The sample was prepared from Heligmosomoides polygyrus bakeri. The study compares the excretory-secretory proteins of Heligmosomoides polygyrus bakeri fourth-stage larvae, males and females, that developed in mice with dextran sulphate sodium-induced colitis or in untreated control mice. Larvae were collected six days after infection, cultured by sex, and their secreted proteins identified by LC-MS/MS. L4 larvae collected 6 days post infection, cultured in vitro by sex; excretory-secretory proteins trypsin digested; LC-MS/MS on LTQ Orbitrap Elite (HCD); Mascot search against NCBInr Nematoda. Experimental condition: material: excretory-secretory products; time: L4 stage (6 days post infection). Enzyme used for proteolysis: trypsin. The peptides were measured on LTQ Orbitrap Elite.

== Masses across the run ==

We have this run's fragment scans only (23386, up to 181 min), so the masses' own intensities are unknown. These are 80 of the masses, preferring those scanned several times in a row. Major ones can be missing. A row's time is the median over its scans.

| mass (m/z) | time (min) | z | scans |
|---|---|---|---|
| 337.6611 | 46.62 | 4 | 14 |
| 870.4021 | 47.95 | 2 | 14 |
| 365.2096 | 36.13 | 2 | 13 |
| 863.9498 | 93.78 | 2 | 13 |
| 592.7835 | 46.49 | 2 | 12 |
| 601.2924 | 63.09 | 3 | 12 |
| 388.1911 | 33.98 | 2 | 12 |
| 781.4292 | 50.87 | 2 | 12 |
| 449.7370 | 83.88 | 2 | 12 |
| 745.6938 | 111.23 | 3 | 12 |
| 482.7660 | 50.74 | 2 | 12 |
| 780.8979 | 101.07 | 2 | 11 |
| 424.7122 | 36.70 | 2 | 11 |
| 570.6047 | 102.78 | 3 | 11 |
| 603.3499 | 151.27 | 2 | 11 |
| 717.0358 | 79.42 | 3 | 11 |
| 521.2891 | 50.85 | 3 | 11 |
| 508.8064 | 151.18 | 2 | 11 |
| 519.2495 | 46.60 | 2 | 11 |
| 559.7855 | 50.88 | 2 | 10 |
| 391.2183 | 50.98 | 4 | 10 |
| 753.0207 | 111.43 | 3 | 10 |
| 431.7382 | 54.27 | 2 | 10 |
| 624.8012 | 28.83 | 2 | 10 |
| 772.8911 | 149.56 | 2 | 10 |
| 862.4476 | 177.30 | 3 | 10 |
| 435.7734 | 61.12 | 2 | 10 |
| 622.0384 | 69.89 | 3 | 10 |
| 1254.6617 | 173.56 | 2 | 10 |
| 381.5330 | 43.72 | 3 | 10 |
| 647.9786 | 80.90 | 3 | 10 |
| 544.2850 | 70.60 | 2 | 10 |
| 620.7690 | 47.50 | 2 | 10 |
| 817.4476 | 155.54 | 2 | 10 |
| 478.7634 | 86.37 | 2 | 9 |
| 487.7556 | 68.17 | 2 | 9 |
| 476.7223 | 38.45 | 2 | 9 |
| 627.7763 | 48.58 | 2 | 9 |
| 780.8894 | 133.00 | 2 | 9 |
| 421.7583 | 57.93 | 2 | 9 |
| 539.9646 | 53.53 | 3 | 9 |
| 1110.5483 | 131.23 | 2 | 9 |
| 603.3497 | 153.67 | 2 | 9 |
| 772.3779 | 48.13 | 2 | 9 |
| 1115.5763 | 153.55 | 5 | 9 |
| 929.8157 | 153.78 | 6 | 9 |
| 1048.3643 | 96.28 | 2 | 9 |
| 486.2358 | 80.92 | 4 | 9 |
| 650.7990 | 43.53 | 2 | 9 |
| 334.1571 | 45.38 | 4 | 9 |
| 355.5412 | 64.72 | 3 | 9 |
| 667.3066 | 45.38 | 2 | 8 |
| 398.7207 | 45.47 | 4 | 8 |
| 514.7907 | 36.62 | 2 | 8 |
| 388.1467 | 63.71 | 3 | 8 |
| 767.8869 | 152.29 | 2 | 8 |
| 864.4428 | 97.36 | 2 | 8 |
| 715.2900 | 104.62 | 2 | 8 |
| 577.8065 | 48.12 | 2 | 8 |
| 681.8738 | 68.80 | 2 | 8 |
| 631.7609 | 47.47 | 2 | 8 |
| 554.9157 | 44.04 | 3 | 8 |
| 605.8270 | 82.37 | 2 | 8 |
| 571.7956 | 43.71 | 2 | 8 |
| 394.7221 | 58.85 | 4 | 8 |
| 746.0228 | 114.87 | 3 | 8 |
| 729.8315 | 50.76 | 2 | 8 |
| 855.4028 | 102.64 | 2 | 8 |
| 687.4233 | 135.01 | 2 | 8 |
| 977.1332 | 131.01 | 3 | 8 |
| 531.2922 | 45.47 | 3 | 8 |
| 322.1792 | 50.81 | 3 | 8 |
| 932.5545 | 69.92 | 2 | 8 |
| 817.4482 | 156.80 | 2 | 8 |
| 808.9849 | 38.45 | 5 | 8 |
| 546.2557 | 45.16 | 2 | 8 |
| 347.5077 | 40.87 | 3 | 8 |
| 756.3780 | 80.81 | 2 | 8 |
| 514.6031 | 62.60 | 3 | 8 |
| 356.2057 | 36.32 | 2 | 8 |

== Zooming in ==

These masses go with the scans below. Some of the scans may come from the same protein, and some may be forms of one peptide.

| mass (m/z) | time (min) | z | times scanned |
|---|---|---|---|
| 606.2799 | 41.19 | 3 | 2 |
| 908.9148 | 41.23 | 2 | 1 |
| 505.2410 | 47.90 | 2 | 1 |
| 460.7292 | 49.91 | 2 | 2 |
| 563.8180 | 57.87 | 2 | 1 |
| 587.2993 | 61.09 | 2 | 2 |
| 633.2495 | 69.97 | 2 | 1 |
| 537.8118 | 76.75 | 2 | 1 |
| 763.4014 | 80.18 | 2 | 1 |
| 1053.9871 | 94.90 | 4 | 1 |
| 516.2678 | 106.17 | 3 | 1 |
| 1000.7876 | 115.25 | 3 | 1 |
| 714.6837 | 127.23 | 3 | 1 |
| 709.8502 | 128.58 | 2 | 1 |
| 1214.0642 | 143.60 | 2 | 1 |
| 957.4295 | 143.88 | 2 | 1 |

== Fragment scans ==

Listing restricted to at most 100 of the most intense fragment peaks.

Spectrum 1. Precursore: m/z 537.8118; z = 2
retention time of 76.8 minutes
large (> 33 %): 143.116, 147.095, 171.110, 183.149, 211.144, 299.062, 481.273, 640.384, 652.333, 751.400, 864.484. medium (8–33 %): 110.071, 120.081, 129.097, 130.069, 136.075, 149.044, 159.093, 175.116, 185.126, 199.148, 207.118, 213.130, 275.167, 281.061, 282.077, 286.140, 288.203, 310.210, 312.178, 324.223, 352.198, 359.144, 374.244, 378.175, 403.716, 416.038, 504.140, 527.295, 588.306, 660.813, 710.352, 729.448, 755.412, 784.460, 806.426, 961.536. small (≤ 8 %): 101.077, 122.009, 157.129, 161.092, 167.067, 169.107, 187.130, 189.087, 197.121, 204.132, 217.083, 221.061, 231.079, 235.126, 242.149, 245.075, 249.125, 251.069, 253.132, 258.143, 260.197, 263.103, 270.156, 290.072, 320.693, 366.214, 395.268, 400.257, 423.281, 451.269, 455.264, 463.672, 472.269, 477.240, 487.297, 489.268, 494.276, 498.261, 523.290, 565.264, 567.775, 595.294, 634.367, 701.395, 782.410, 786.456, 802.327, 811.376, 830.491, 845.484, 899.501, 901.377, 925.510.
Putative peptide: LPIVYDVQK
Confidence: near certain, 99%
Protein: Heat shock 70 kDa protein 14 (A0A8L8KS98)
Labelled peaks:
Y immonium: 136.075
a2+: 183.149
b2+: 211.144
y2-NH3+: 258.143
y2+: 275.167
y3+: 374.244
y8-H2O++: 472.269
y8++: 481.273
y4+: 489.268
int PIVYD: 588.306
y5+: 652.333
b6+: 701.395
y6+: 751.400
y7+: 864.484
y8+: 961.536

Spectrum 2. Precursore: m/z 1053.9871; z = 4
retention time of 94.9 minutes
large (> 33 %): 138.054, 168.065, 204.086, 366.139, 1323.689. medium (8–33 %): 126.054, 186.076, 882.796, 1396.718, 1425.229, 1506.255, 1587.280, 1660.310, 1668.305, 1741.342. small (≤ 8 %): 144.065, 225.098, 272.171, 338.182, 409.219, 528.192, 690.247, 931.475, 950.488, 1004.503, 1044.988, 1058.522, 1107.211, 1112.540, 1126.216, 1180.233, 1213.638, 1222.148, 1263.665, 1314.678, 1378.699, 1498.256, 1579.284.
Putative peptide: unassigned

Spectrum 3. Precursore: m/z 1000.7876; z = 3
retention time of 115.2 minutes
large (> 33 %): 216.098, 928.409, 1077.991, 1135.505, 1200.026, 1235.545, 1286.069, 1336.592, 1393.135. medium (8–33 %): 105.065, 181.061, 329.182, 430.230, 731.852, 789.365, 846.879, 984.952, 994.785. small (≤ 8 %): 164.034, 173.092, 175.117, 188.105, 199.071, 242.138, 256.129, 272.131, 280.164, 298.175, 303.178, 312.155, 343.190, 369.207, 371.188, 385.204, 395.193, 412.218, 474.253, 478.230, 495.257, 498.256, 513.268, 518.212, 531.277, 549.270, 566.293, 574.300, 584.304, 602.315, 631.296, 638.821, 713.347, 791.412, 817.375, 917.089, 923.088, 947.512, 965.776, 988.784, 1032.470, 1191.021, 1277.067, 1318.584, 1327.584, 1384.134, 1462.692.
Putative peptide: SQLTTAEDWLYDDGEEAERPVYEQR
Confidence: near certain, 99%
Protein: Heat shock 70 kDa protein 14 (A0A8L8KS98)
Labelled peaks:
int TA: 173.092
y1+: 175.117
a2+: 188.105
b2-NH3+: 199.071
b2+: 216.098
y2+: 303.178
b3-NH3+: 312.155
b3+: 329.182
b4-H2O+: 412.218
b4+: 430.230
y7++: 474.253
b5-H2O+: 513.268
b5+: 531.277
y9++: 574.300
b6-H2O+: 584.304
b6+: 602.315
y10++: 638.821
b7-H2O+: 713.347
y12++: 731.852
y13++: 789.365
y6+: 791.412
y14++: 846.879
y15++: 928.409
y7+: 947.512
y16++: 984.952
precursor-H2O+++: 994.785
b9+: 1032.470
y17++: 1077.991
y18++: 1135.505
y19-H2O++: 1191.021
y19++: 1200.026
y20++: 1235.545
y21-H2O++: 1277.067
y21++: 1286.069
y22-H2O++: 1327.584
y22++: 1336.592
y23-H2O++: 1384.134
y23++: 1393.135
y12+: 1462.692

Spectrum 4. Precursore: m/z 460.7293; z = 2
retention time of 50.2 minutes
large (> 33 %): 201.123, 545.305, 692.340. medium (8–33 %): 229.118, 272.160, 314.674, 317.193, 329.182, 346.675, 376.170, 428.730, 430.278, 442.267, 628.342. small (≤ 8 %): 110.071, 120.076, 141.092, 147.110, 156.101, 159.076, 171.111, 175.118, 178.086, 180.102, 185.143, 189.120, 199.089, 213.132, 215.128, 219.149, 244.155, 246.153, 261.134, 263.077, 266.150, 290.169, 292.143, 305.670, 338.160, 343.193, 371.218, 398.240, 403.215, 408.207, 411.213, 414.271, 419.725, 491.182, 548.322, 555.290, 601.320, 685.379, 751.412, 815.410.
Putative peptide: DIM(ox)DLAAR
Confidence: near certain, 99%
Protein: SCP domain-containing protein (HPBE_LOCUS21667, A0A183GGP9)
Labelled peaks:
y1+: 175.118
a2+: 201.123
b2+: 229.118
y2+: 246.153
y6-CH4SO++: 314.674
y3+: 317.193
y6-NH3++: 338.160
y6++: 346.675
y7-CH4SO++: 371.218
y7++: 403.215
precursor-CH4SO++: 428.730
y4+: 430.278
b4+: 491.182
y5+: 545.305
y6-CH4SO+: 628.342
y6+: 692.340

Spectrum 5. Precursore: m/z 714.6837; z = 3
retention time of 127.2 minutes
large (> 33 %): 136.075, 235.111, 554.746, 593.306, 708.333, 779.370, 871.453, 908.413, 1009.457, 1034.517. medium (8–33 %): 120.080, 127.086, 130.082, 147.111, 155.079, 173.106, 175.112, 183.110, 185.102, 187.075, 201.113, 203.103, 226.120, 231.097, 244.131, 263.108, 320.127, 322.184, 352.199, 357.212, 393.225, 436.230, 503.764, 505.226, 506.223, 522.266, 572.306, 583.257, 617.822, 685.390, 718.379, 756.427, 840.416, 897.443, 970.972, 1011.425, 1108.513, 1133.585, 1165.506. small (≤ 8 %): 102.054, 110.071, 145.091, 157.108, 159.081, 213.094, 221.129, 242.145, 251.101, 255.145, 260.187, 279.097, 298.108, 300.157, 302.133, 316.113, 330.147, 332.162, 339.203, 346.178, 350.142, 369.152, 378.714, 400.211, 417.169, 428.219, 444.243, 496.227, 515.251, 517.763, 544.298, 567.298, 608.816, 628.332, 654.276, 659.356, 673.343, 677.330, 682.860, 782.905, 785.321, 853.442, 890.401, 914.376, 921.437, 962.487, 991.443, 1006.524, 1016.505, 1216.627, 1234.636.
Putative peptide: DKLSGALADYVTEADAEAFR
Confidence: near certain, 99%
Protein: Heat shock 70 kDa protein 14 (A0A8L8KS98)
Labelled peaks:
E immonium: 102.054
F immonium: 120.080
Y immonium: 136.075
y1-H2O+: 157.108
int TE-CO: 203.103
b2-H2O+: 226.120
int TE: 231.097
b2+: 244.131
int DY-CO: 251.101
int DY: 279.097
int LAD: 300.157
int TEA: 302.133
int EAD: 316.113
y2+: 322.184
b3-H2O+: 339.203
b3+: 357.212
b8++: 378.714
y3+: 393.225
b9++: 436.230
b4+: 444.243
y9-H2O++: 496.227
b10++: 517.763
y4+: 522.266
b11++: 567.298
b6+: 572.306
y5+: 593.306
b12-H2O++: 608.816
b12++: 617.822
b13-H2O++: 673.343
b7+: 685.390
y6+: 708.333
b8+: 756.427
y7+: 779.370
b9-H2O+: 853.442
b9+: 871.453
y8-H2O+: 890.401
y8+: 908.413
y9-H2O+: 991.443
a10+: 1006.524
y9+: 1009.457
b10-H2O+: 1016.505
b10+: 1034.517
b11+: 1133.585
b12-H2O+: 1216.627
b12+: 1234.636

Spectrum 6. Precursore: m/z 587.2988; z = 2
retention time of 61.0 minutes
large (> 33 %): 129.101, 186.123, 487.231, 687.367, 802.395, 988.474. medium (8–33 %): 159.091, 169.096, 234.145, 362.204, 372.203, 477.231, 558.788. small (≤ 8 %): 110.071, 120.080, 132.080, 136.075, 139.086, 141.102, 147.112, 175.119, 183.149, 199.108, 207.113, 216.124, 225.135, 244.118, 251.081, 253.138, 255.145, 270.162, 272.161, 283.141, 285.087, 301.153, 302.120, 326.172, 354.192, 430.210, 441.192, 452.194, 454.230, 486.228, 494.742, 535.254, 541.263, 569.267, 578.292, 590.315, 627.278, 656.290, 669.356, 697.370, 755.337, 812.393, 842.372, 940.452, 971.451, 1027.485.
Putative peptide: unknown

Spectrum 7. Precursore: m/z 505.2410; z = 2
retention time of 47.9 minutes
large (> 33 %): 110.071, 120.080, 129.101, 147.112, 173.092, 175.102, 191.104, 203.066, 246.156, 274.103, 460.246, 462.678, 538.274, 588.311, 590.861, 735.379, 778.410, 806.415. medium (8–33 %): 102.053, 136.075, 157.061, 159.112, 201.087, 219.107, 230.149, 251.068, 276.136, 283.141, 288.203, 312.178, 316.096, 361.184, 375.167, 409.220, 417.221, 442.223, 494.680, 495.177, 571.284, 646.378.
Putative peptide: SDAFQVDAR selected as M+1
Confidence: near certain, 99%
Protein: Heat shock 70 kDa protein 14 (A0A8L8KS98)
Labelled peaks:
F immonium: 120.080
b2+: 203.066
y2+: 246.156
b3+: 274.103
int FQ: 276.136
y3+: 361.184
y5-NH3+: 571.284
y5+: 588.311
y6+: 735.379
y7+: 806.415

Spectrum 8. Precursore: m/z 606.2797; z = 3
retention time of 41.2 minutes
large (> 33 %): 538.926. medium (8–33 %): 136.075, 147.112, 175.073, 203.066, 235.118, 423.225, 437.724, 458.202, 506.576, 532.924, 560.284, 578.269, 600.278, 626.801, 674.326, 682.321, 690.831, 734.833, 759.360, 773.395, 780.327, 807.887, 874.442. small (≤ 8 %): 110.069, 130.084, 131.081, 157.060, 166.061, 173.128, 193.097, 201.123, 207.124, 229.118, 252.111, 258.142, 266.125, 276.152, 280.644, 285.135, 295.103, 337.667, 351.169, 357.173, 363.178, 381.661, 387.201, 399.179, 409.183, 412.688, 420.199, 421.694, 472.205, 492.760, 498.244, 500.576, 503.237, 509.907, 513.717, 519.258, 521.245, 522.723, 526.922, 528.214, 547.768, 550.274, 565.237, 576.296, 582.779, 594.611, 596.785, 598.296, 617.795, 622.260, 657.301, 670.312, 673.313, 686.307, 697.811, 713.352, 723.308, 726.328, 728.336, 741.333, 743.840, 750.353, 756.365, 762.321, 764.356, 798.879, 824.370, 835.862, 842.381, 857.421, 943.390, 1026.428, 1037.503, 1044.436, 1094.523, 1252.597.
Putative peptide: SDPHQGTGYTVNHFEK
Confidence: near certain, 99%
Protein: FAD_binding_3 domain-containing protein (HPBE_LOCUS4732, A0A183FED7)
Labelled peaks:
H immonium: 110.069
y1-NH3+: 130.084
Y immonium: 136.075
y1+: 147.112
int TV-CO: 173.128
a2+: 175.073
int TV: 201.123
b2+: 203.066
int PH-CO: 207.124
int PH: 235.118
int NH: 252.111
y2-H2O+: 258.142
int HQ: 266.125
y2+: 276.152
y4++: 280.644
int HF: 285.135
y5++: 337.667
int PHQ: 363.178
b8-H2O++: 381.661
y6++: 387.201
int NHF: 399.179
int PHQG: 420.199
y3+: 423.225
y7++: 437.724
int VNHF: 498.244
y13+++: 506.576
b10-H2O++: 513.717
y8++: 519.258
int PHQGT: 521.245
b10++: 522.723
y14+++: 538.926
y9++: 547.768
y4+: 560.284
b5+: 565.237
int PHQGTG: 578.269
y10++: 598.296
precursor-H2O+++: 600.278
y11-H2O++: 617.795
b6+: 622.260
y11++: 626.801
y5-NH3+: 657.301
y5+: 674.326
y12-NH3++: 682.321
y12++: 690.831
b13++: 697.811
b7+: 723.308
y13-H2O++: 750.353
y6-NH3+: 756.365
y13++: 759.360
b8-H2O+: 762.321
y6+: 773.395
b8+: 780.327
y14-H2O++: 798.879
y14++: 807.887
b15++: 835.862
y7-NH3+: 857.421
y7+: 874.442
b9+: 943.390
b10-H2O+: 1026.428
y8+: 1037.503
b10+: 1044.436
y9+: 1094.523
y11+: 1252.597

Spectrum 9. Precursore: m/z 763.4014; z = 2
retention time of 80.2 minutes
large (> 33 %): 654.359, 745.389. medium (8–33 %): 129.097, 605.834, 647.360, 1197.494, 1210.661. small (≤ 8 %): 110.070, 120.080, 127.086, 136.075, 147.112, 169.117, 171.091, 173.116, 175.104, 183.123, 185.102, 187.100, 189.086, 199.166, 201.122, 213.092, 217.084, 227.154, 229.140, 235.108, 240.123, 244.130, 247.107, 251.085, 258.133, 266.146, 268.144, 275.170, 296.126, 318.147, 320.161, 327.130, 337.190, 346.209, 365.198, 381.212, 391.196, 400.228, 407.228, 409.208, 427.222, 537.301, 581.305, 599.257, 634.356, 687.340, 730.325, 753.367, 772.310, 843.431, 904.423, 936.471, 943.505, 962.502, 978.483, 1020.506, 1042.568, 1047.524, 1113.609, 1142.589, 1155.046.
Putative peptide: TDPPAVFAHEIAQK selected as M+2
Confidence: near certain, 99%
Protein: Heat shock 70 kDa protein 14 (A0A8L8KS98)
Labelled peaks:
H immonium: 110.070
F immonium: 120.080
y1+: 147.112
a2+: 189.086
b2+: 217.084
y2+: 275.170
b3-H2O+: 296.126
y3+: 346.209
y11++: 605.834
y12++: 654.359
b9+: 936.471
y8+: 943.505
y9+: 1042.568
y10+: 1113.609
y11+: 1210.661

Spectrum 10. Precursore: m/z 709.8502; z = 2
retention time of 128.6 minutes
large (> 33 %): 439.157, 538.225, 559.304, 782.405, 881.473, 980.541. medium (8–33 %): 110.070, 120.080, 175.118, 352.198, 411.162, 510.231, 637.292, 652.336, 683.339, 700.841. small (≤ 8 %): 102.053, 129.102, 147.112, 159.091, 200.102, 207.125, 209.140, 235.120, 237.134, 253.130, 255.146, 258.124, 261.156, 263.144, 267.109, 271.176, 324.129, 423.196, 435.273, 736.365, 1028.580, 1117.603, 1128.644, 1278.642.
Putative peptide: DGEHVVVC(mmts)VFLR
Confidence: near certain, 99%
Protein: SCP domain-containing protein (HPBE_LOCUS21667, A0A183GGP9)
Labelled peaks:
H immonium: 110.070
F immonium: 120.080
y1+: 175.118
int HV-CO: 209.140
int HV: 237.134
int EH: 267.109
y2-NH3+: 271.176
int GEH: 324.129
a4+: 411.162
int GEHV: 423.196
y3+: 435.273
b4+: 439.157
a5+: 510.231
b5+: 538.225
y9++: 559.304
b6+: 637.292
y11++: 652.336
y5+: 683.339
precursor-H2O++: 700.841
b7+: 736.365
y6+: 782.405
y7+: 881.473
y8+: 980.541
y9+: 1117.603

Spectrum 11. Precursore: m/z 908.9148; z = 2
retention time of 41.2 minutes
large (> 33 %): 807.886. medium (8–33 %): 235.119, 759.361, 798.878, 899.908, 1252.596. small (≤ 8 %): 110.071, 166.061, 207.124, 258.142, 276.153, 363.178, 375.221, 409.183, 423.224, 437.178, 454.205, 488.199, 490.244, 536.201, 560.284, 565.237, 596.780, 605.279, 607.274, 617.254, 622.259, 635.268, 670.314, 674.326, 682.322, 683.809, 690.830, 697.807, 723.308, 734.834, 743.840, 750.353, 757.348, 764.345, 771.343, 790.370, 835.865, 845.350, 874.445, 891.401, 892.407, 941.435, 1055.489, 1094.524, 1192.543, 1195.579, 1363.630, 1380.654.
Same neutral mass as scan 8, in a different charge state and at about the same time. The peaks in common include scan 8's y4+, y5+, y7+, y9+, y11+, y12++, y13++ and y14++.
Putative peptide: SDPHQGTGYTVNHFEK
Confidence: near certain, 99%
Protein: FAD_binding_3 domain-containing protein (HPBE_LOCUS4732, A0A183FED7)
Labelled peaks:
H immonium: 110.071
int PH-CO: 207.124
int PH: 235.119
y2-H2O+: 258.142
y2+: 276.153
int PHQ: 363.178
a4+: 409.183
y3+: 423.224
b4+: 437.178
y4+: 560.284
b5+: 565.237
b6+: 622.259
y5+: 674.326
y12-NH3++: 682.322
y12++: 690.830
b13++: 697.807
b7+: 723.308
y13-H2O++: 750.353
y13++: 759.361
b14++: 771.343
y14-H2O++: 798.878
y14++: 807.886
b15++: 835.865
y7+: 874.445
precursor-H2O++: 899.908
y9+: 1094.524
y10+: 1195.579
y11+: 1252.596
y12-NH3+: 1363.630
y12+: 1380.654

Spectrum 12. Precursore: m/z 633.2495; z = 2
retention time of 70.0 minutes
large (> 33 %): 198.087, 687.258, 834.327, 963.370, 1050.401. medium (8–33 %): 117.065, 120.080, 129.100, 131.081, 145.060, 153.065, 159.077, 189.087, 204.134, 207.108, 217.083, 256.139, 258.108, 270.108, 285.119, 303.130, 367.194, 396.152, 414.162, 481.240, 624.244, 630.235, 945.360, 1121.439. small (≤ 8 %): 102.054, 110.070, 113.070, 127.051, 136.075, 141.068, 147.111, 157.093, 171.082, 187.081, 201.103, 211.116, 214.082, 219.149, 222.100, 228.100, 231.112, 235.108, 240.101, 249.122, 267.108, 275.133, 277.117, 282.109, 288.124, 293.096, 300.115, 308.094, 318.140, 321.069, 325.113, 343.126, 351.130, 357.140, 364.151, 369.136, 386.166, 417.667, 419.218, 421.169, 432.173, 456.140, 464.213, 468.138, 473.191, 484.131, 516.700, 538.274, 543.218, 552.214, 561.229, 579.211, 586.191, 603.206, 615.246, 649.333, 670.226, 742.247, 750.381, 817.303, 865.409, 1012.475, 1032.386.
Putative peptide: GSASEFGC(mmts)NYGK
Confidence: near certain, 99%
Protein: SCP domain-containing protein (HPBE_LOCUS21667, A0A183GGP9)
Labelled peaks:
E immonium: 102.054
a2+: 117.065
F immonium: 120.080
b2-H2O+: 127.051
int SA-CO: 131.081
Y immonium: 136.075
b2+: 145.060
y1+: 147.111
int SA: 159.077
int SE-CO: 189.087
b3-H2O+: 198.087
y2+: 204.134
int SE: 217.083
int EF-CO: 249.122
a4+: 275.133
int EF: 277.117
b4-H2O+: 285.119
b4+: 303.130
int GC(mmts)N: 321.069
int SEF: 364.151
y3+: 367.194
b5-H2O+: 414.162
y7++: 417.667
int SEFG: 421.169
b5+: 432.173
y4-NH3+: 464.213
int FGC(mmts)N: 468.138
y4+: 481.240
int GC(mmts)NY: 484.131
y9-H2O++: 516.700
y10-H2O++: 552.214
precursor-H2O++: 624.244
y5+: 630.235
y6-NH3+: 670.226
y6+: 687.258
y7-NH3+: 817.303
y7+: 834.327
y8-H2O+: 945.360
y8+: 963.370
y9-H2O+: 1032.386
y9+: 1050.401
y10+: 1121.439

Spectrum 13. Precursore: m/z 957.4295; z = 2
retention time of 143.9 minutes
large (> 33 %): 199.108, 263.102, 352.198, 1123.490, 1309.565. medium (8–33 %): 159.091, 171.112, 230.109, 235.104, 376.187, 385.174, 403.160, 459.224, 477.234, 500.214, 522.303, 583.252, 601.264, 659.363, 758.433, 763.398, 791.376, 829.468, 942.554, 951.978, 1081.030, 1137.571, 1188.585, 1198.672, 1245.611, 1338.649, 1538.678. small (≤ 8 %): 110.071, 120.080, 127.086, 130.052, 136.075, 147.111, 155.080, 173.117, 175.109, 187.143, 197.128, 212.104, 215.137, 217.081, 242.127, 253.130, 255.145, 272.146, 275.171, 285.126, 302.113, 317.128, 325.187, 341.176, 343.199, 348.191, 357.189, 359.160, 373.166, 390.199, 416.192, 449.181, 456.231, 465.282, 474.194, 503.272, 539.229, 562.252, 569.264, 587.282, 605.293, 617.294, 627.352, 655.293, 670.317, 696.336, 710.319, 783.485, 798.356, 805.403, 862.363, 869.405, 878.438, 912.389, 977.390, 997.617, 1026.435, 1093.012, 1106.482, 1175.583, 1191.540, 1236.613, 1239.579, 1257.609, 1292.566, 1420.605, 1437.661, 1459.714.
Putative peptide: DFITQWPNC(mmts)PYLQDK
Confidence: near certain, 99%
Protein: SCP domain-containing protein (HPBE_LOCUS21667, A0A183GGP9)
Labelled peaks:
F immonium: 120.080
Y immonium: 136.075
y1+: 147.111
W immonium: 159.091
a2+: 235.104
b2+: 263.102
int ITQ-H2O: 325.187
int ITQ: 343.199
a3+: 348.191
y3-NH3+: 373.166
b3+: 376.187
y3+: 390.199
int TQW: 416.192
b4-H2O+: 459.224
b4+: 477.234
y9++: 562.252
b5-H2O+: 587.282
b5+: 605.293
int PYLQD: 617.294
y10++: 655.293
y11-H2O++: 710.319
y6+: 763.398
b6+: 791.376
y7+: 912.389
y8+: 1026.435
y9-NH3+: 1106.482
y9+: 1123.490
y10-NH3+: 1292.566
y10+: 1309.565
y11-NH3+: 1420.605
y12+: 1538.678

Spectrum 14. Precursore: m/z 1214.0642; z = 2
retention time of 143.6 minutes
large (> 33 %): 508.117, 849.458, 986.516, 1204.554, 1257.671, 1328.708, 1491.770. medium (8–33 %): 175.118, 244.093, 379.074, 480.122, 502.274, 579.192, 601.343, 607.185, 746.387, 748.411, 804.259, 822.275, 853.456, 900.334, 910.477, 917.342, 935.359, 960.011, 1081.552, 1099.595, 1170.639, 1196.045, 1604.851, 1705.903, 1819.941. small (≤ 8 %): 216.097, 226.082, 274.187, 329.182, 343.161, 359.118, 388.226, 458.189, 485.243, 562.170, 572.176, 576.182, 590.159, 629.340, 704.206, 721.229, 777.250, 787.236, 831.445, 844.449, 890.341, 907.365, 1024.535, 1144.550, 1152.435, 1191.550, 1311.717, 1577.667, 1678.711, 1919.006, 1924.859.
Putative peptide: C(mmts)DNEVNTLYASALHTFVNNVR selected as M+1
Confidence: near certain, 99%
Protein: FAD_binding_3 domain-containing protein (HPBE_LOCUS4732, A0A183FED7)
Labelled peaks:
y1+: 175.118
int NT: 216.097
int NE-H2O: 226.082
int NE: 244.093
y2+: 274.187
int NTL: 329.182
int NEV: 343.161
int DNE: 359.118
b3+: 379.074
y3+: 388.226
int DNEV: 458.189
a4+: 480.122
y4-NH3+: 485.243
y4+: 502.274
b4+: 508.117
a5+: 579.192
b5-NH3+: 590.159
y5+: 601.343
b5+: 607.185
y11++: 629.340
b6-NH3+: 704.206
b6+: 721.229
y13++: 746.387
y6+: 748.411
b7-H2O+: 804.259
b7+: 822.275
y7-H2O+: 831.445
y15-H2O++: 844.449
y7+: 849.458
y15++: 853.456
a8+: 907.365
y16++: 910.477
b8-H2O+: 917.342
b8+: 935.359
y17++: 960.011
y8+: 986.516
y18++: 1024.535
y19++: 1081.552
y9+: 1099.595
b10-NH3+: 1152.435
y10+: 1170.639
precursor-H2O++: 1204.554
y11+: 1257.671
y12+: 1328.708
y13+: 1491.770
b14+: 1577.667
y14+: 1604.851
b15+: 1678.711
y15+: 1705.903
y16+: 1819.941
y17+: 1919.006
b17+: 1924.859

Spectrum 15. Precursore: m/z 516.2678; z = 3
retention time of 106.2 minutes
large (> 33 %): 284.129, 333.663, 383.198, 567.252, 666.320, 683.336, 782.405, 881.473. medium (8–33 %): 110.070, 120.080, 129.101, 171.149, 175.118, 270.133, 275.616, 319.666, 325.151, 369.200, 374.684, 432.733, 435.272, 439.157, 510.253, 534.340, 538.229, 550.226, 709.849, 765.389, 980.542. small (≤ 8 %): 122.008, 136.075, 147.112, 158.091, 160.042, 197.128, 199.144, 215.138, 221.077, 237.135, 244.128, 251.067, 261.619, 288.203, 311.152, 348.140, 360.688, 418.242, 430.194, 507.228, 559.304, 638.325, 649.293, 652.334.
Compared with scan 10, this peptide measures about 128.10 Da heavier. The peaks in common include scan 10's y1+, y3+, y5+, y6+, y7+, y8+, y9++ and y11++. Moved by the same mass: that scan's b4+ to 567.252 (b5+ here), b5+ to 666.320 (b6+ here), b6+ to 765.389 (b7+ here).
Putative peptide: KDGEHVVVC(mmts)VFLR
Confidence: near certain, 99%
Protein: SCP domain-containing protein (HPBE_LOCUS21667, A0A183GGP9)
Labelled peaks:
H immonium: 110.070
F immonium: 120.080
y1-NH3+: 158.091
int VV-CO: 171.149
y1+: 175.118
int VV: 199.144
int HV: 237.135
b2+: 244.128
b5-NH3++: 275.616
b5++: 284.129
y2+: 288.203
b6-NH3++: 325.151
b6++: 333.663
int VVC(mmts): 348.140
b7-NH3++: 374.684
b7++: 383.198
y3-NH3+: 418.242
b4+: 430.194
b8++: 432.733
y3+: 435.272
int DGEH: 439.157
b9++: 507.228
y4+: 534.340
b5-NH3+: 550.226
y9++: 559.304
b5+: 567.252
a6+: 638.325
b6-NH3+: 649.293
y11++: 652.334
b6+: 666.320
y5+: 683.336
y12++: 709.849
b7+: 765.389
y6+: 782.405
y7+: 881.473
y8+: 980.542

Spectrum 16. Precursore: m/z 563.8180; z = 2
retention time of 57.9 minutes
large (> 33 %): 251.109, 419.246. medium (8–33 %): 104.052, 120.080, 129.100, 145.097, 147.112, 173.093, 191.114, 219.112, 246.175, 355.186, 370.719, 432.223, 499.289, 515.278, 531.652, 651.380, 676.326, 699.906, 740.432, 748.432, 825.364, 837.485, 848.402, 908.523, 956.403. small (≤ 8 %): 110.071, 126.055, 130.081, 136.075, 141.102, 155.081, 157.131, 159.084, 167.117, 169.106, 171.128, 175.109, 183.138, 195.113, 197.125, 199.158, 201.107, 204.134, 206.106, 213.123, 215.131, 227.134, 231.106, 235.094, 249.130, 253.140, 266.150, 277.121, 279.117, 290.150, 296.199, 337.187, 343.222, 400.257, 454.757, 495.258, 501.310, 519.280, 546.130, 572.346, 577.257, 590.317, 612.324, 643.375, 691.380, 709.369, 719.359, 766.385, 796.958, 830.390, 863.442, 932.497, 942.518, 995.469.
Putative peptide: unassigned

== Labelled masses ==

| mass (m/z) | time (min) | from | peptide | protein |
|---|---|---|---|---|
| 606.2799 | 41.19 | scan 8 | SDPHQGTGYTVNHFEK | FAD_binding_3 domain-containing protein (A0A183FED7) |
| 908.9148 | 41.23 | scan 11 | SDPHQGTGYTVNHFEK | FAD_binding_3 domain-containing protein (A0A183FED7) |
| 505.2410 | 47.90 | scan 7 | SDAFQVDAR selected as M+1 | Heat shock 70 kDa protein 14 (A0A8L8KS98) |
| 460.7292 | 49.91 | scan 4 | DIM(ox)DLAAR | SCP domain-containing protein (A0A183GGP9) |
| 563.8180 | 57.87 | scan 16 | unknown | - |
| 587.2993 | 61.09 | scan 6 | unknown | - |
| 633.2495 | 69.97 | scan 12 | GSASEFGC(mmts)NYGK | SCP domain-containing protein (A0A183GGP9) |
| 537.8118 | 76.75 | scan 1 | LPIVYDVQK | Heat shock 70 kDa protein 14 (A0A8L8KS98) |
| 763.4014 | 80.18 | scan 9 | TDPPAVFAHEIAQK selected as M+2 | Heat shock 70 kDa protein 14 (A0A8L8KS98) |
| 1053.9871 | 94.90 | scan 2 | unknown | - |
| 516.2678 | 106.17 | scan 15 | KDGEHVVVC(mmts)VFLR | SCP domain-containing protein (A0A183GGP9) |
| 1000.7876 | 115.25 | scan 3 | SQLTTAEDWLYDDGEEAERPVYEQR | Heat shock 70 kDa protein 14 (A0A8L8KS98) |
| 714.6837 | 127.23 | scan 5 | DKLSGALADYVTEADAEAFR | Heat shock 70 kDa protein 14 (A0A8L8KS98) |
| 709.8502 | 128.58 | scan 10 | DGEHVVVC(mmts)VFLR | SCP domain-containing protein (A0A183GGP9) |
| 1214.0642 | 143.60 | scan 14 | C(mmts)DNEVNTLYASALHTFVNNVR selected as M+1 | FAD_binding_3 domain-containing protein (A0A183FED7) |
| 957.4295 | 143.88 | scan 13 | DFITQWPNC(mmts)PYLQDK | SCP domain-containing protein (A0A183GGP9) |

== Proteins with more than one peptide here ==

- Scans 1, 3, 5, 7 and 9: 5 peptides of Heat shock 70 kDa protein 14 (A0A8L8KS98). These scans cover residues 322-330, 439-447, 481-525 and 609-622 of its 680 residues.
- Scans 4, 10, 12, 13 and 15: 5 peptides of SCP domain-containing protein (HPBE_LOCUS21667, A0A183GGP9). These scans cover residues 27-41, 114-121 and 131-155 of its 155 residues.
- Scans 8, 11 and 14: 2 peptides of FAD_binding_3 domain-containing protein (HPBE_LOCUS4732, A0A183FED7). These scans cover residues 68-88 and 135-150 of its 183 residues.